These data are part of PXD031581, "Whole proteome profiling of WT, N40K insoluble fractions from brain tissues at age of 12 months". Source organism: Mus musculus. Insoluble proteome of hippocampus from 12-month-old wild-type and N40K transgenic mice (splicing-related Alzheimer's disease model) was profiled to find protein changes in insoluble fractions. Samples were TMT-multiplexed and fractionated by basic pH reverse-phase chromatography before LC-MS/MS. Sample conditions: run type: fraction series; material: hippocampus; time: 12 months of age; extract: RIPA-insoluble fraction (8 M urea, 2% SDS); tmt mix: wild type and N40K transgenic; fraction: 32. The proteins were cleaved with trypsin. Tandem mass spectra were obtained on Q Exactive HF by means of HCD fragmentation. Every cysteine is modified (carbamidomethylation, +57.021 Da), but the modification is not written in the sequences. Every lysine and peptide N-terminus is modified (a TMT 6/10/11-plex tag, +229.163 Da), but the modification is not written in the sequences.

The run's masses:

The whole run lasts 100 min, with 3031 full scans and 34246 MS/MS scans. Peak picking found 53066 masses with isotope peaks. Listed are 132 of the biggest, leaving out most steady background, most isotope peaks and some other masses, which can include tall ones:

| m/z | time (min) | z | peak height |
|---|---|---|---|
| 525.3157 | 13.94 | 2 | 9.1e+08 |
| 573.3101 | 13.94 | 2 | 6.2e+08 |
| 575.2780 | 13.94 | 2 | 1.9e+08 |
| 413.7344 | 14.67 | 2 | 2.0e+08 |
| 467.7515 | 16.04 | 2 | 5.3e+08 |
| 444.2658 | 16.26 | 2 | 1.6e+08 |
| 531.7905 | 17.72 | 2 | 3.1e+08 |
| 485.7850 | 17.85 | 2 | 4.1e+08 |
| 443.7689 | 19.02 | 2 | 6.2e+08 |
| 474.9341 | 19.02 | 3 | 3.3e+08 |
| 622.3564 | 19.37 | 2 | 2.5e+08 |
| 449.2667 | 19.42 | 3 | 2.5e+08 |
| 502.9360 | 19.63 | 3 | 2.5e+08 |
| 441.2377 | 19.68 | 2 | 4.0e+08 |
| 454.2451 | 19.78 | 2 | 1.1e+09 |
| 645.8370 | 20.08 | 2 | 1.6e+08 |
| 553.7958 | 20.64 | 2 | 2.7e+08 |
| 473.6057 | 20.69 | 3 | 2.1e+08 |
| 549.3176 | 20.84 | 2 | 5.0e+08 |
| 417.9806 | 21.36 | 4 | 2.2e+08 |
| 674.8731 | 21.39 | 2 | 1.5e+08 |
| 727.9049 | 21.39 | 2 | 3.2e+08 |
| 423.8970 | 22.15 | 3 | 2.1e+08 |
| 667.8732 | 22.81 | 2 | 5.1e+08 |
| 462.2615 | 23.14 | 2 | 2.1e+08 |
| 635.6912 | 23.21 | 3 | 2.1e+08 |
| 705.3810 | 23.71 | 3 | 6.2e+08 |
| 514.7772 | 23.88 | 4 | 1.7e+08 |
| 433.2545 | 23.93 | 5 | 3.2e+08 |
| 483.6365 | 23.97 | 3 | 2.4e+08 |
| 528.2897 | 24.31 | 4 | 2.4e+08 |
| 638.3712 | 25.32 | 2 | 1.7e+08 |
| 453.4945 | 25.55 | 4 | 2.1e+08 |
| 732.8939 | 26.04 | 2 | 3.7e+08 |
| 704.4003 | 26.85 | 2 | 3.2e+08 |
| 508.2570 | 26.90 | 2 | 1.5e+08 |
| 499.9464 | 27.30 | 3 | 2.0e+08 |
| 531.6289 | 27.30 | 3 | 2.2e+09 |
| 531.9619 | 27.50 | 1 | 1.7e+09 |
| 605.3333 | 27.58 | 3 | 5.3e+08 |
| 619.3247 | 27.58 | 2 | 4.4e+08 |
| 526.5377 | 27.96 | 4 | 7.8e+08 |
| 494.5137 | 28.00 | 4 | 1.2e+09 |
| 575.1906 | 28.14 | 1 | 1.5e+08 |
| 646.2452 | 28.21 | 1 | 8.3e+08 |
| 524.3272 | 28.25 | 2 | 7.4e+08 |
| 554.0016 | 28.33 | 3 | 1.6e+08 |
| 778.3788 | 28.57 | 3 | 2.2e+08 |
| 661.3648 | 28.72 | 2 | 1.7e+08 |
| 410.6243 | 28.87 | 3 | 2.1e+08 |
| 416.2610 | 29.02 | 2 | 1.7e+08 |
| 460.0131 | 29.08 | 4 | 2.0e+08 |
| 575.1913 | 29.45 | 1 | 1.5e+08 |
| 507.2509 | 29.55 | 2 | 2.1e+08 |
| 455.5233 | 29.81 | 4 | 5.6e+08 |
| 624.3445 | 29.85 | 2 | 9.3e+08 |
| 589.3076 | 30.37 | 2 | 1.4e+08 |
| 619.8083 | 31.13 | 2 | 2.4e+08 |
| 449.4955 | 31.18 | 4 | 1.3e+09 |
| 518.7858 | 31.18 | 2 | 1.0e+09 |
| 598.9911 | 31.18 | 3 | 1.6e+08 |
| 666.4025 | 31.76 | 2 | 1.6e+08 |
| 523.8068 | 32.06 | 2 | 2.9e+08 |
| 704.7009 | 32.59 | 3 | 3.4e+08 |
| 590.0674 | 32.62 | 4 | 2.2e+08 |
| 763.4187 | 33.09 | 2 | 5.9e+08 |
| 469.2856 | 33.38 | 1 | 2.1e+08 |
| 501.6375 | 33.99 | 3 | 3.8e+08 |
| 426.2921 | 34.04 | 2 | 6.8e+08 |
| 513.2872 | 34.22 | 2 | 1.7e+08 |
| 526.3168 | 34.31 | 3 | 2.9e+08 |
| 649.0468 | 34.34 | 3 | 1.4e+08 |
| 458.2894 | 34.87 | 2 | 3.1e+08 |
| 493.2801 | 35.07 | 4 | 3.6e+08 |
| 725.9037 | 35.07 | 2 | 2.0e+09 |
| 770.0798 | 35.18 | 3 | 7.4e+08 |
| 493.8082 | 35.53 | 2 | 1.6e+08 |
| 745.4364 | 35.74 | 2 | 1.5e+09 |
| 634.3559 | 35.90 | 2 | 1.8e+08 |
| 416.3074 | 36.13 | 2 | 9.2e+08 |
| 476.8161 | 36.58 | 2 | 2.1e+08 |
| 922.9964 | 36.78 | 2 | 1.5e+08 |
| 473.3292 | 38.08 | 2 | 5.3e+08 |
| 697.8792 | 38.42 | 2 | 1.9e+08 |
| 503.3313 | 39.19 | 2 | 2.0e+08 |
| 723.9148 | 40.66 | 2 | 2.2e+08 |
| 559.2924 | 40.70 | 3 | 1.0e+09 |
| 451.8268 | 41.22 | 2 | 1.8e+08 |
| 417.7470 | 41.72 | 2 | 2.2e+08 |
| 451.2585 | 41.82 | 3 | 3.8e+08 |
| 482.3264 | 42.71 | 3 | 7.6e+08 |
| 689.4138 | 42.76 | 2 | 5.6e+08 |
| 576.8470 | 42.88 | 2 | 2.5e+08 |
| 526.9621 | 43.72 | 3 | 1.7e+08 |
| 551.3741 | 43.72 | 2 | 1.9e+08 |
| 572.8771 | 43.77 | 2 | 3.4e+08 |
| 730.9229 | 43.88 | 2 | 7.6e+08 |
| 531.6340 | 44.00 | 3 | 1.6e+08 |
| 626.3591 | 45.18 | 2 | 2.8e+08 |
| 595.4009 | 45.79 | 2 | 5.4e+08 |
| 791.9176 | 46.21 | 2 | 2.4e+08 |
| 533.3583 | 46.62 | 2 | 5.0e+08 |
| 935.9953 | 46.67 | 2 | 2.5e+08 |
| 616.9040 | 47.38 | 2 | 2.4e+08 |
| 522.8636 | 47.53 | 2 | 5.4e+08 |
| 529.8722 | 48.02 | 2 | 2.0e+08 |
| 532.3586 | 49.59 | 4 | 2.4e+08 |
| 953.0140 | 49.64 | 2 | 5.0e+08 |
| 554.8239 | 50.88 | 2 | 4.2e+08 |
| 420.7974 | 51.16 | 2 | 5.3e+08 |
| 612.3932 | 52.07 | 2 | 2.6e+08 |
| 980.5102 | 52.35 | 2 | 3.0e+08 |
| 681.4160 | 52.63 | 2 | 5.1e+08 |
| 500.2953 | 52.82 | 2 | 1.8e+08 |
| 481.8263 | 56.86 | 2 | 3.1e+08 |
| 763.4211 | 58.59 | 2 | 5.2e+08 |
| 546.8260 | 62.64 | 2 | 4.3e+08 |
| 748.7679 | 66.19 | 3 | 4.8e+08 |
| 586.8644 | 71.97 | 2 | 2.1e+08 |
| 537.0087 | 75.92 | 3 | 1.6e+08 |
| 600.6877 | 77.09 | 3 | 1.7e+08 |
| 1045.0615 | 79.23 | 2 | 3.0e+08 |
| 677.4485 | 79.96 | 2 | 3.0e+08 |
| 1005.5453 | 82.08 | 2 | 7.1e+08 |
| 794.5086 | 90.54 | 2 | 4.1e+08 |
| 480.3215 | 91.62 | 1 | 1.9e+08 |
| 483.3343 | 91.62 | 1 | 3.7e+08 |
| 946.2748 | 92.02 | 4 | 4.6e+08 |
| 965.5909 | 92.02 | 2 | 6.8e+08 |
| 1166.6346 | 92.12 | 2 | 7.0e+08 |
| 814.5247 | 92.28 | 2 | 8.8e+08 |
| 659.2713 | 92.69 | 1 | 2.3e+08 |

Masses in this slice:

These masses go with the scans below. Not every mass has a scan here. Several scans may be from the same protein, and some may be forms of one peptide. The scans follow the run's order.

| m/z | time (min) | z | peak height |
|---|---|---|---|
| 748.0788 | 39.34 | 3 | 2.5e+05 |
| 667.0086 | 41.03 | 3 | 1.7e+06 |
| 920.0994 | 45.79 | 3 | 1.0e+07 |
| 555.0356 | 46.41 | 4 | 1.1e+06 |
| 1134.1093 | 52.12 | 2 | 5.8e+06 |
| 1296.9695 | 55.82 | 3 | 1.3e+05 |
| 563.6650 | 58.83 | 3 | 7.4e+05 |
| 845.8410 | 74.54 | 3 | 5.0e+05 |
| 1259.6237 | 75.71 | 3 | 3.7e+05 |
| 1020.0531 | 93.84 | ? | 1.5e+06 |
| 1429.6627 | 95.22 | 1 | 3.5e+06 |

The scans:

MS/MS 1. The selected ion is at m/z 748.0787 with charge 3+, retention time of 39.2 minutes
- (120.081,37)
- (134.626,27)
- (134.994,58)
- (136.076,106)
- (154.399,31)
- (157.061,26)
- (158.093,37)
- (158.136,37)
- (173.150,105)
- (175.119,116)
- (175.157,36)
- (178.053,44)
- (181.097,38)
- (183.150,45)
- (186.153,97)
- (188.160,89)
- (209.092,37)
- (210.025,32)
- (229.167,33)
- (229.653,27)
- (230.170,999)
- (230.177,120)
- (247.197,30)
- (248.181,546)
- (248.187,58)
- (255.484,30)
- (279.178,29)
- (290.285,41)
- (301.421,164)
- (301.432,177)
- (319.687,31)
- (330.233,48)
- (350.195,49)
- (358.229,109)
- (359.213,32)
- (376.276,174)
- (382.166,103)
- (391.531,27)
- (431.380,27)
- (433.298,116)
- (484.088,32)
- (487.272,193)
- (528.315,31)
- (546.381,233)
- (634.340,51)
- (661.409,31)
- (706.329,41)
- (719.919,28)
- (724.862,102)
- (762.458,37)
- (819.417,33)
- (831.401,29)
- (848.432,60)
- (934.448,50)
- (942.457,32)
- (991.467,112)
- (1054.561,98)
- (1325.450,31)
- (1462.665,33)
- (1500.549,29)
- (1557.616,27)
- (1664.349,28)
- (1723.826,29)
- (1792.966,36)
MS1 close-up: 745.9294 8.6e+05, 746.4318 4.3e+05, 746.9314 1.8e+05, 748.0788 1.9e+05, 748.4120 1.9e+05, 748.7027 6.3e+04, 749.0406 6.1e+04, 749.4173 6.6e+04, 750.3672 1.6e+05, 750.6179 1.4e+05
Best candidate: QETENKYETDLGK
Est. probability: 99%
From: SH3 and multiple ankyrin repeat domains protein 2 (Shank2, Q80Z38)
Ions assigned: 376.276 = y1 +K, 433.298 = y2 +G, 546.381 = y3 +L, 661.409 = y4 +D, 762.458 = y5 +T, 1054.561 = y7 +YE, 358.229 = b1 +Q, 487.272 = b2 +E, 831.401 = b5 +TEN, 330.233 = a1, 136.076 = Y immonium, 230.170 = intact tag

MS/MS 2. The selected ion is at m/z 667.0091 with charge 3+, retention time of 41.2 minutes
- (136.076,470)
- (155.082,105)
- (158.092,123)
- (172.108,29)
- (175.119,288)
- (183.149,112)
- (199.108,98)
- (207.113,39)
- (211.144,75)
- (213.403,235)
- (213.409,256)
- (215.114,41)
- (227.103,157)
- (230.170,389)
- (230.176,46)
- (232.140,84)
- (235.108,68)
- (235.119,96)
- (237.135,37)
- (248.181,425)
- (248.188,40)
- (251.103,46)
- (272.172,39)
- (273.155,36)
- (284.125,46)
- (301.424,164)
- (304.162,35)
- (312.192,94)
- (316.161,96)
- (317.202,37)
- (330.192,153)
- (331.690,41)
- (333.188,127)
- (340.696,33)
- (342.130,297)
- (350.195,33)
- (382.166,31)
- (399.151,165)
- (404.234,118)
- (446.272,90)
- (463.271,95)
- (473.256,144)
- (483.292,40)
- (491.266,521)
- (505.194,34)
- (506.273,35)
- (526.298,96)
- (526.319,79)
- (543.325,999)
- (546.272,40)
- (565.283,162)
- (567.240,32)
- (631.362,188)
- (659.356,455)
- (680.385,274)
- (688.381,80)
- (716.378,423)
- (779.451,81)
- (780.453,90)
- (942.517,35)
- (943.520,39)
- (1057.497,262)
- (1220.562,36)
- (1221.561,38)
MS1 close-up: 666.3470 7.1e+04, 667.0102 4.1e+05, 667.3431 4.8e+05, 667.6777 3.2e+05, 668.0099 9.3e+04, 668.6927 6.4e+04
Best candidate: SSSPAGPEN[+0.9840]YVHPLTGR
Est. probability: 95%
From: SH3 and multiple ankyrin repeat domains protein 2 (Shank2, Q80Z38)
Ions assigned: 175.119 = y1 +R, 232.140 = y2 +G, 333.188 = y3 +T, 446.272 = y4 +L, 543.325 = y5 +P, 680.385 = y6 +H, 340.696 = y6++, 779.451 = y7 +V, 942.517 = y8 +Y, 317.202 = b1 +S, 404.234 = b2 +S, 491.266 = b3 +S, 659.356 = b5 +PA, 716.378 = b6 +G, 1057.497 = b9 +PEN[+0.9840], 1220.562 = b10 +Y, 158.092 = y1-NH3, 215.114 = y2-NH3, 316.161 = y3-NH3, 526.298 = y5-NH3, 331.690 = y6-H2O++, 473.256 = b3-H2O, 463.271 = a3, 631.362 = a5, 688.381 = a6, 155.082 = internal-GP, 183.149 = internal-PL-CO, 199.108 = internal-PE-CO, 211.144 = internal-PL, 227.103 = internal-PE, 235.119 = internal-HP, 237.135 = internal-VH, 284.125 = internal-GPE, 312.192 = internal-PLT, 342.130 = internal-PEN[+0.9840], 399.151 = internal-GPEN[+0.9840], 505.194 = internal-PEN[+0.9840]Y, 567.240 = internal-PAGPEN[+0.9840], 136.076 = Y immonium, 230.170 = intact tag, 943.520 = y8 M+1, 1221.561 = b10 M+1

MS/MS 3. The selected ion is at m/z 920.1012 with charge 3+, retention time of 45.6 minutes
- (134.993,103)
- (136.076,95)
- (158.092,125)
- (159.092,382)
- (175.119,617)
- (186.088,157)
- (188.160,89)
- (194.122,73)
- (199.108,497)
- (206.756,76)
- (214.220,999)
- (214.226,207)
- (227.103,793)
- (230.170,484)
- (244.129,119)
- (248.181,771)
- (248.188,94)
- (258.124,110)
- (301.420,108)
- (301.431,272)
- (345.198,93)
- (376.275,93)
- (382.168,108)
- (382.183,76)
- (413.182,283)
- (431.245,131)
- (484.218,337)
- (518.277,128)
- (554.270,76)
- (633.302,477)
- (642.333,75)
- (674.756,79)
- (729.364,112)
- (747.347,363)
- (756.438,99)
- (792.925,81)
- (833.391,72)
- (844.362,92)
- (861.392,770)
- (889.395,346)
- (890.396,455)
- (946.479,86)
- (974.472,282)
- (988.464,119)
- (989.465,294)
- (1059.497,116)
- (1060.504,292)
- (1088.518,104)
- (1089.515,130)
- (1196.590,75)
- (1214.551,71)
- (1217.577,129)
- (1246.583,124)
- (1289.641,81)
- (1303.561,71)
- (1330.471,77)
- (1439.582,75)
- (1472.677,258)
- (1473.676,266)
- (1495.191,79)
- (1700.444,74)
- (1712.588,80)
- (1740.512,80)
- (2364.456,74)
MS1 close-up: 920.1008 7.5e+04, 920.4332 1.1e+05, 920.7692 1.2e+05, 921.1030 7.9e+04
Best candidate: SNSDNNLNAGAPEWAVCSAATSHR
Est. probability: 99%
From: SH3 and multiple ankyrin repeat domains protein 2 (Shank2, Q80Z38)
Ions assigned: 175.119 = y1 +R, 642.333 = y6, 729.364 = y7 +S, 889.395 = y8 +C, 988.464 = y9 +V, 1059.497 = y10 +A, 431.245 = b2 +SN, 518.277 = b3 +S, 633.302 = b4 +D, 747.347 = b5 +N, 861.392 = b6 +N, 974.472 = b7 +L, 1088.518 = b8 +N, 158.092 = y1-NH3, 382.183 = y3-NH3, 554.270 = y5-NH3, 844.362 = b6-NH3, 833.391 = a6, 946.479 = a7, 244.129 = internal-AAT, 413.182 = internal-PEW, 484.218 = internal-APEW, 159.092 = W immonium, 230.170 = intact tag, 1089.515 = b8 M+1

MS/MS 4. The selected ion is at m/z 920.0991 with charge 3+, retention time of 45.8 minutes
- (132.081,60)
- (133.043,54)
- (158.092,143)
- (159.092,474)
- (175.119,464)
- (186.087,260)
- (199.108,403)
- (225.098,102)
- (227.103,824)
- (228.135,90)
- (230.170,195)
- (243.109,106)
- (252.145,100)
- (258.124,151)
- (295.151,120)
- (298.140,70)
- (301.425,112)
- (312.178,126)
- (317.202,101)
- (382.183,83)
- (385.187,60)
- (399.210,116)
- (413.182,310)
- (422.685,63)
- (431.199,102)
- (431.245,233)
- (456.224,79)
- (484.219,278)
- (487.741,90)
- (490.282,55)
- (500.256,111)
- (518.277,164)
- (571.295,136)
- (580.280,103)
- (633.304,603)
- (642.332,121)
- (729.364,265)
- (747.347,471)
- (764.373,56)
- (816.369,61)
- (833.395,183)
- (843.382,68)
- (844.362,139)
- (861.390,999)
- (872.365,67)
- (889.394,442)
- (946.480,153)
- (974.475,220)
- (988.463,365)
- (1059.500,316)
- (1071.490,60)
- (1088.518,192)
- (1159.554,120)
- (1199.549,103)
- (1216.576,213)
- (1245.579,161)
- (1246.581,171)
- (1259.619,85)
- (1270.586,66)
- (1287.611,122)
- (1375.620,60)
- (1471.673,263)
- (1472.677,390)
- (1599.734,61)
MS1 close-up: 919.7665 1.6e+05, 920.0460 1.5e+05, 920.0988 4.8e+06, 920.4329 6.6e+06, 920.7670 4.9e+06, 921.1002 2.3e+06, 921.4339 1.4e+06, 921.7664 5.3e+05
The same precursor as scan 3 and at about the same time. Recurring here: scan 3's b7, b8, y1, y6, y7, y8, y9 and y10.
Best candidate: SNSDNNLNAGAPEWAVCSAATSHR
Est. probability: 99%
From: SH3 and multiple ankyrin repeat domains protein 2 (Shank2, Q80Z38)
Ions assigned: 175.119 = y1 +R, 312.178 = y2 +H, 399.210 = y3 +S, 500.256 = y4 +T, 571.295 = y5 +A, 642.332 = y6 +A, 729.364 = y7 +S, 889.394 = y8 +C, 988.463 = y9 +V, 1059.500 = y10 +A, 1245.579 = y11 +W, 1471.673 = y13 +PE, 1599.734 = y15 +GA, 317.202 = b1 +S, 431.245 = b2 +N, 518.277 = b3 +S, 633.304 = b4 +D, 747.347 = b5 +N, 861.390 = b6 +N, 974.475 = b7 +L, 1088.518 = b8 +N, 1159.554 = b9 +A, 1216.576 = b10 +G, 1287.611 = b11 +A, 158.092 = y1-NH3, 295.151 = y2-NH3, 382.183 = y3-NH3, 872.365 = y8-NH3, 843.382 = b6-H2O, 844.362 = b6-NH3, 1071.490 = b8-NH3, 1199.549 = b10-NH3, 1270.586 = b11-NH3, 490.282 = a3, 833.395 = a6, 946.480 = a7, 1259.619 = a11, 186.087 = internal-NA, 199.108 = internal-PE-CO, 225.098 = internal-SH, 227.103 = internal-PE, 228.135 = internal-NL, 243.109 = internal-NAG, 258.124 = internal-WA, 298.140 = internal-APE, 413.182 = internal-PEW, 456.224 = internal-NNLN, 484.219 = internal-APEW, 133.043 = C(cam) immonium, 159.092 = W immonium, 230.170 = intact tag, 1246.581 = y11 M+1, 1472.677 = y13 M+1

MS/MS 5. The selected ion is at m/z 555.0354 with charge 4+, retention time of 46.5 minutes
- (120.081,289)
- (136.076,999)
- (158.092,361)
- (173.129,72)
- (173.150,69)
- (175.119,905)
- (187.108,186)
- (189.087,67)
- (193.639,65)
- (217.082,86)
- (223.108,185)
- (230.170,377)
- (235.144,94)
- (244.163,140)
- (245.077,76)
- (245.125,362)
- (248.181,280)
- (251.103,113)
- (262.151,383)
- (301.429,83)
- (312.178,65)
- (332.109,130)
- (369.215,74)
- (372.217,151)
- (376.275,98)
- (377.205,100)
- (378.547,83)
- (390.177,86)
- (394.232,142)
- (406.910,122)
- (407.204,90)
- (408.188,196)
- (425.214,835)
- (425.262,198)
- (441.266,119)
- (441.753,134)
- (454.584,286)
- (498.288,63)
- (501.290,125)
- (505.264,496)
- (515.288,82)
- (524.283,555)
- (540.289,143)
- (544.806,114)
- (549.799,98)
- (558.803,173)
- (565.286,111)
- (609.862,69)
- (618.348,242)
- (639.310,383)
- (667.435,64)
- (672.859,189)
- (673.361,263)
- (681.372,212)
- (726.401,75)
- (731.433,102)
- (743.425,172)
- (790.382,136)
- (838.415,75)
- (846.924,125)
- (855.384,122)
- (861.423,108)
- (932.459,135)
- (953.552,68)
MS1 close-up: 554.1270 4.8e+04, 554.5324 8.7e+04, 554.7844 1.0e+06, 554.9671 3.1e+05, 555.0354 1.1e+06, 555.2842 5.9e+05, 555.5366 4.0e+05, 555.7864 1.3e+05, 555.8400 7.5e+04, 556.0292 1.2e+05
Best candidate: RELDRFSLDSEDVYSR via the M+1 peak
Est. probability: 99%
From: SH3 and multiple ankyrin repeat domains protein 2 (Shank2, Q80Z38)
Ions assigned: 175.119 = y1 +R, 262.151 = y2 +S, 425.214 = y3 +Y, 524.283 = y4 +V, 639.310 = y5 +D, 855.384 = y7 +SE, 193.639 = b1++ +R, 743.425 = b4 +ELD, 372.217 = b4++, 378.547 = b7+++ +RFS, 681.372 = b9++ +LD, 454.584 = b9+++, 846.924 = b12++ +SED, 158.092 = y1-NH3, 245.125 = y2-NH3, 407.204 = y3-H2O, 408.188 = y3-NH3, 498.288 = b2-NH3, 726.401 = b4-NH3, 441.266 = b5-H2O++, 441.753 = b5-NH3++, 515.288 = b6-NH3++, 558.803 = b7-NH3++, 672.859 = b9-NH3++, 838.415 = b12-NH3++, 189.087 = internal-SE-CO, 217.082 = internal-SE, 223.108 = internal-YS-CO, 245.077 = internal-ED, 251.103 = internal-YS, 332.109 = internal-DSE, 120.081 = F immonium, 136.076 = Y immonium, 230.170 = intact tag, 673.361 = b9-NH3++ M+1

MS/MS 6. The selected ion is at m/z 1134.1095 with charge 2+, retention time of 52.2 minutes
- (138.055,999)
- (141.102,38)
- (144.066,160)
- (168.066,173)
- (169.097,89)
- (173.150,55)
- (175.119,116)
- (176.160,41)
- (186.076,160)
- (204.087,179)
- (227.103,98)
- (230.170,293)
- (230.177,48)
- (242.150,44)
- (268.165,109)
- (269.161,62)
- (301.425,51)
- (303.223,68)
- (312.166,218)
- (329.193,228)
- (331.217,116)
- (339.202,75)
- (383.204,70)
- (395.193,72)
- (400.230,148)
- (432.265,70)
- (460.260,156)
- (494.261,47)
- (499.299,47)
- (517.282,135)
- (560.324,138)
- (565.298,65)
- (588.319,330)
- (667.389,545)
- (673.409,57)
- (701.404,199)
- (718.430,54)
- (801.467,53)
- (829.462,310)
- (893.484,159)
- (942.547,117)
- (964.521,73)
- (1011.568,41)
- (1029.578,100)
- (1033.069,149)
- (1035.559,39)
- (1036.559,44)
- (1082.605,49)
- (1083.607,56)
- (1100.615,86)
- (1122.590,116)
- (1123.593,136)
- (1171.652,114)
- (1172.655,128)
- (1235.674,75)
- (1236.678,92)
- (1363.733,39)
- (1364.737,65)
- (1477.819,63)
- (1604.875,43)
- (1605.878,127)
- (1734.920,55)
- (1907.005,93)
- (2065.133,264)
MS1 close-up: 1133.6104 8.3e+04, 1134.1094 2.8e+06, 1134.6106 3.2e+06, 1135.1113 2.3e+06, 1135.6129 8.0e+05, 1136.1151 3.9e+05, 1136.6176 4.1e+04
Best candidate: unidentified

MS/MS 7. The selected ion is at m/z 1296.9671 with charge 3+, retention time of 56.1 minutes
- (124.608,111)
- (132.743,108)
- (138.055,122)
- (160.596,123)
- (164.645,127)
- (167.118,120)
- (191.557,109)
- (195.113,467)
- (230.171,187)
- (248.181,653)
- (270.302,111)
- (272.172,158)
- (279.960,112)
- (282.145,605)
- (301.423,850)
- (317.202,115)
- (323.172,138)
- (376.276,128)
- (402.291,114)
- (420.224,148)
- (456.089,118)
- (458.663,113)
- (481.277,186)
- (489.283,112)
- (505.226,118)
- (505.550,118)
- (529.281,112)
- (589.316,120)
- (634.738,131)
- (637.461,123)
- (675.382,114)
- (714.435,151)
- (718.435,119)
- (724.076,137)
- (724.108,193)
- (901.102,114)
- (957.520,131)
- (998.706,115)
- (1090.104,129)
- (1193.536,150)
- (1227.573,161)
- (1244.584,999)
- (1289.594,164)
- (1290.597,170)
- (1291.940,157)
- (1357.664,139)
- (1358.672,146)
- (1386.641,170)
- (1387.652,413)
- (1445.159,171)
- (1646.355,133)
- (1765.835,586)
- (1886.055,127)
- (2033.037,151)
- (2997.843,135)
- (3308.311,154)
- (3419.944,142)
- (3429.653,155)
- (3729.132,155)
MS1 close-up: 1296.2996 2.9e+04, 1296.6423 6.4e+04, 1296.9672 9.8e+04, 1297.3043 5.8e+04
Best candidate: SLSM[+15.9949]PDTSEDIPPPPQSVPPSPPPPSPTTYN[+0.9840]CPR
Est. probability: 25%
Other contenders: SLSMP[+15.9949]DTSEDIPPPPQSVPPSPPPPSPTTYN[+0.9840]CPR (confidence 5%); SLSMPDTSEDIP[+15.9949]PPPQSVPPSPPPPSPTTYN[+0.9840]CPR (confidence 5%); SLSMPDTSEDIPP[+15.9949]PPQSVPPSPPPPSPTTYN[+0.9840]CPR (confidence 5%); other (confidence 60%)
From: SH3 and multiple ankyrin repeat domains protein 2 (Shank2, Q80Z38), if the peptide is right
Ions assigned for the first candidate: 272.172 = y2 +PR, 505.226 = y8++, 1290.597 = y11 +PPS, 1387.652 = y12 +P, 1765.835 = y16, 317.202 = b1 +S, 1193.536 = b9, 1244.584 = b10-CH4SO, 402.291 = a2, 230.171 = intact tag

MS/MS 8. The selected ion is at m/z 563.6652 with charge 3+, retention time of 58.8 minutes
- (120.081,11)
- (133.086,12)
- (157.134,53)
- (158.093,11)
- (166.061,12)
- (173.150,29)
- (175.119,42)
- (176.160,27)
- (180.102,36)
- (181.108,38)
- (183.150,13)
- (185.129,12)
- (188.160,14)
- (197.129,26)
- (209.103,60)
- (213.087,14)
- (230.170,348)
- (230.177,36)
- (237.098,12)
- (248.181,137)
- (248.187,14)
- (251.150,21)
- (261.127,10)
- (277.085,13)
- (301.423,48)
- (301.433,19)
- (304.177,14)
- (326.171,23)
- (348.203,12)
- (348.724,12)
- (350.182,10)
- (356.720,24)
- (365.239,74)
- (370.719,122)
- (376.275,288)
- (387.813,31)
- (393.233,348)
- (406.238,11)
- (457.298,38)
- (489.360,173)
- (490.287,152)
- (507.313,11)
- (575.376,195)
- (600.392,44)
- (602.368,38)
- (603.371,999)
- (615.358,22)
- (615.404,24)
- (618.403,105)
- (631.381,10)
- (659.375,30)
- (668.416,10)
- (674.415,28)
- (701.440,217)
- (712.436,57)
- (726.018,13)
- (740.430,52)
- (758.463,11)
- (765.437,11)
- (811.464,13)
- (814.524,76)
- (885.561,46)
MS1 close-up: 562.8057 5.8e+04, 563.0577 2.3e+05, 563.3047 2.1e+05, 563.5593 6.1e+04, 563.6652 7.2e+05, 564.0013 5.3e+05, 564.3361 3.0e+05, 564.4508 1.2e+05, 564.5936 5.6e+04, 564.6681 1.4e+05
Best candidate: YPLHAIM[+15.9949]EIK
Est. probability: 99%
From: Wolframin (Wfs1, P56695)
Ions assigned: 376.275 = y1 +K, 489.360 = y2 +I, 618.403 = y3 +E, 765.437 = y4 +M[+15.9949], 393.233 = b1 +Y, 490.287 = b2 +P, 603.371 = b3 +L, 740.430 = b4 +H, 370.719 = b4++, 811.464 = b5 +A, 406.238 = b5++, 600.392 = y3-H2O, 701.440 = y4-CH4SO, 814.524 = y5-CH4SO, 885.561 = y6-CH4SO, 365.239 = a1, 575.376 = a3, 712.436 = a4, 157.134 = internal-AI-CO, 181.108 = internal-HA-CO, 185.129 = internal-AI, 209.103 = internal-HA, 251.150 = internal-LH, 261.127 = internal-IM[+15.9949], 277.085 = internal-M[+15.9949]E, 348.203 = internal-PLH, 230.170 = intact tag

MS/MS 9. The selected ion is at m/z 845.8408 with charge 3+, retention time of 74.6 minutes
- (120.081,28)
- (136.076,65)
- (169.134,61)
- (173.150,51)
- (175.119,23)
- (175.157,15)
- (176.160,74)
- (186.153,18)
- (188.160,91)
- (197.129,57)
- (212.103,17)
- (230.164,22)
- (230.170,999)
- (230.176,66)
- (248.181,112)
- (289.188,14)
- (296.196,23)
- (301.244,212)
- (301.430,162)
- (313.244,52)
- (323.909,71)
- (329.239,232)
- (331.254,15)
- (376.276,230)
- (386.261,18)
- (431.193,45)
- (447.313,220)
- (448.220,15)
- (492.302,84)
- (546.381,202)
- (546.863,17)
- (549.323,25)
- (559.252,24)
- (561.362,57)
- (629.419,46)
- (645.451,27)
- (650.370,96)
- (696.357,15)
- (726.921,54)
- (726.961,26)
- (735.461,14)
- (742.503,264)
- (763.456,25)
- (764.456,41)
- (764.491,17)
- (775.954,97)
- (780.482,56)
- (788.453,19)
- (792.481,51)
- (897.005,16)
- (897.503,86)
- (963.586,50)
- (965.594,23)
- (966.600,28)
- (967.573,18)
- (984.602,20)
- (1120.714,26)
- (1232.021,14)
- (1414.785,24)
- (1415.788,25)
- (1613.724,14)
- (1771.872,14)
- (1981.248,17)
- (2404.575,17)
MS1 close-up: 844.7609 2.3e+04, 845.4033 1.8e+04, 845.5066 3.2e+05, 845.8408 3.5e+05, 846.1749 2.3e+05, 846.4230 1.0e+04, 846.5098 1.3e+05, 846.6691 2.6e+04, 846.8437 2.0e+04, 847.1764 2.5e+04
Best candidate: VYGTIKPAFN[+0.9840]QNPVVAK via the M+1 peak
Est. probability: 90%
From: SH3 and multiple ankyrin repeat domains protein 2 (Shank2, Q80Z38)
Ions assigned: 376.276 = y1 +K, 447.313 = y2 +A, 546.381 = y3 +V, 645.451 = y4 +V, 742.503 = y5 +P, 984.602 = y7 +QN, 1414.785 = y11, 329.239 = b1 +V, 492.302 = b2 +Y, 549.323 = b3 +G, 650.370 = b4 +T, 763.456 = b5 +I, 1120.714 = b6 +K, 775.954 = b10++, 897.005 = b12++ +QN, 967.573 = y7-NH3, 301.244 = a1, 735.461 = a5, 169.134 = internal-PV-CO, 197.129 = internal-PV, 212.103 = internal-NP, 296.196 = internal-PVV, 431.193 = internal-PAFN[+0.9840], 559.252 = internal-PAFN[+0.9840]Q, 629.419 = internal-GTIK, 120.081 = F immonium, 136.076 = Y immonium, 230.170 = intact tag, 764.456 = b5 M+1, 897.503 = b12++ M+1, 1415.788 = y11 M+1

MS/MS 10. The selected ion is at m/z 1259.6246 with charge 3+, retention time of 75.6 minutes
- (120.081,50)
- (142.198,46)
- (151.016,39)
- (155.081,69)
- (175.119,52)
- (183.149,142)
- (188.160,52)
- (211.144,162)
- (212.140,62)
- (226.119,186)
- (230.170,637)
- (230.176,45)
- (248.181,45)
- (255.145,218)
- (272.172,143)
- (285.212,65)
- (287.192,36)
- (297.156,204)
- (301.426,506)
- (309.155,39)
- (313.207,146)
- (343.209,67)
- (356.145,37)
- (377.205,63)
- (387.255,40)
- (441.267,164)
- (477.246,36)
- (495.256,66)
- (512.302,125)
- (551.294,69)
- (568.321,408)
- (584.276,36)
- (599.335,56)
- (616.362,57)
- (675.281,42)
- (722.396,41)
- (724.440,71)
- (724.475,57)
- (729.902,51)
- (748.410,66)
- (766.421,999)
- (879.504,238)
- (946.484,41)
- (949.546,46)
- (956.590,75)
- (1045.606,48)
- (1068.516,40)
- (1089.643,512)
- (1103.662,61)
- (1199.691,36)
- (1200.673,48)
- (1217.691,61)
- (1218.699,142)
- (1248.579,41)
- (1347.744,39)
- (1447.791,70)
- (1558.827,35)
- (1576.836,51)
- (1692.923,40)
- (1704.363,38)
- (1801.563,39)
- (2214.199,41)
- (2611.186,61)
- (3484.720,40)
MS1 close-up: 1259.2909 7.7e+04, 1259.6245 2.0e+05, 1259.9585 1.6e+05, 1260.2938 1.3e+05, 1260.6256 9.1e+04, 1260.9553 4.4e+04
Best candidate: M[+15.9949]QASKFPEEGGFGDEDETEQPLLPTPGAAPR via the M+1 peak
Est. probability: 90%
From: SH3 and multiple ankyrin repeat domains protein 2 (Shank2, Q80Z38)
Ions assigned: 175.119 = y1 +R, 272.172 = y2 +P, 343.209 = y3 +A, 568.321 = y6 +PGA, 766.421 = y8 +PT, 879.504 = y9 +L, 1089.643 = y11 +PL, 1217.691 = y12 +Q, 1447.791 = y14 +TE, 1576.836 = y15 +E, 377.205 = b1 +M[+15.9949], 255.145 = y2-NH3, 551.294 = y6-NH3, 748.410 = y8-H2O, 1199.691 = y12-H2O, 1200.673 = y12-NH3, 1558.827 = y15-H2O, 441.267 = b2-CH4SO, 512.302 = b3-CH4SO, 599.335 = b4-CH4SO, 956.590 = b5-CH4SO, 1103.662 = b6-CH4SO, 155.081 = internal-PG, 183.149 = internal-PL-CO, 211.144 = internal-PL, 226.119 = internal-QP, 297.156 = internal-PGAA, 356.145 = internal-PEE, 495.256 = internal-PTPGAA, 120.081 = F immonium, 230.170 = intact tag, 1218.699 = y12 M+1

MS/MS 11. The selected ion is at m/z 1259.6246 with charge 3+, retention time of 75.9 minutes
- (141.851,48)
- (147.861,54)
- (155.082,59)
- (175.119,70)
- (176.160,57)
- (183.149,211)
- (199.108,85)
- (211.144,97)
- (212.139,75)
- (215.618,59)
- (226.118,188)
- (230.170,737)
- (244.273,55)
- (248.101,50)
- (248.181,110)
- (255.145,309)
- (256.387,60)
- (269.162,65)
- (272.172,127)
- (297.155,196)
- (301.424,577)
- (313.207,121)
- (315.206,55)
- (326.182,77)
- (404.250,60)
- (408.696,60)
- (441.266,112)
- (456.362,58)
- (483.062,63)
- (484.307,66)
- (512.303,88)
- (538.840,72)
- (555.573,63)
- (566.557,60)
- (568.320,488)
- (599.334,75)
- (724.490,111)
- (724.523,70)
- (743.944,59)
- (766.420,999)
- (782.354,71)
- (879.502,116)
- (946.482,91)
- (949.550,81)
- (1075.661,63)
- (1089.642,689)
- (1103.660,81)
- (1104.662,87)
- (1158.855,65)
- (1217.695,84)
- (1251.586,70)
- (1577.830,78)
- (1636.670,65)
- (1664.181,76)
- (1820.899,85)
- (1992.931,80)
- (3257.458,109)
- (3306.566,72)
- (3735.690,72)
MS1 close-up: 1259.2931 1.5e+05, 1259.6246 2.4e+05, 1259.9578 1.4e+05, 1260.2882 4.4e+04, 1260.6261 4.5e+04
Best candidate: M[+15.9949]QASKFPEEGGFGDEDETEQPLLPTPGAAPR via the M+1 peak
Est. probability: 85%
Other contenders: other (confidence 15%)
From: SH3 and multiple ankyrin repeat domains protein 2 (Shank2, Q80Z38)
Ions assigned: 175.119 = y1 +R, 272.172 = y2 +P, 568.320 = y6, 766.420 = y8 +PT, 879.502 = y9 +L, 1089.642 = y11 +PL, 1217.695 = y12 +Q, 1820.899 = y17, 255.145 = y2-NH3, 326.182 = y3-NH3, 441.266 = b2-CH4SO, 512.303 = b3-CH4SO, 599.334 = b4-CH4SO, 1103.660 = b6-CH4SO, 226.118 = internal-PGA, 297.155 = internal-PGAA, 230.170 = intact tag, 1104.662 = b6-CH4SO M+1

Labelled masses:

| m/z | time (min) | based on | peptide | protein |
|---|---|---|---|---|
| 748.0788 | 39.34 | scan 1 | QETENKYETDLGK | Shank2 |
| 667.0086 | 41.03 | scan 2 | SSSPAGPEN[+0.9840]YVHPLTGR | Shank2 |
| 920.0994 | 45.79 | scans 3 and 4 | SNSDNNLNAGAPEWAVCSAATSHR | Shank2 |
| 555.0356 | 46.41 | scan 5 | RELDRFSLDSEDVYSR via the M+1 peak | Shank2 |
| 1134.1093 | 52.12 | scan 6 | unassigned | - |
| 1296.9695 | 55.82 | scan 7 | SLSM[+15.9949]PDTSEDIPPPPQSVPPSPPPPSPTTYN[+0.9840]CPR (only a guess) | Shank2, if the peptide is right |
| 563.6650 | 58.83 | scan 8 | YPLHAIM[+15.9949]EIK | Wfs1 |
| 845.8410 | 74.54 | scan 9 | VYGTIKPAFN[+0.9840]QNPVVAK via the M+1 peak | Shank2 |
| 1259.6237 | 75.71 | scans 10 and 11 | M[+15.9949]QASKFPEEGGFGDEDETEQPLLPTPGAAPR via the M+1 peak | Shank2 |
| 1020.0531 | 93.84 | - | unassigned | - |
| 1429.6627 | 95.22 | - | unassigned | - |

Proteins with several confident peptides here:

- Scans 1, 2, 3, 4, 5, 9, 10 and 11: 6 peptides of SH3 and multiple ankyrin repeat domains protein 2 (Shank2, Q80Z38). These scans cover residues 41-64, 541-557, 580-595, 746-776, 817-833 and 901-913 of its 1476 residues. Scan 7 may belong here too.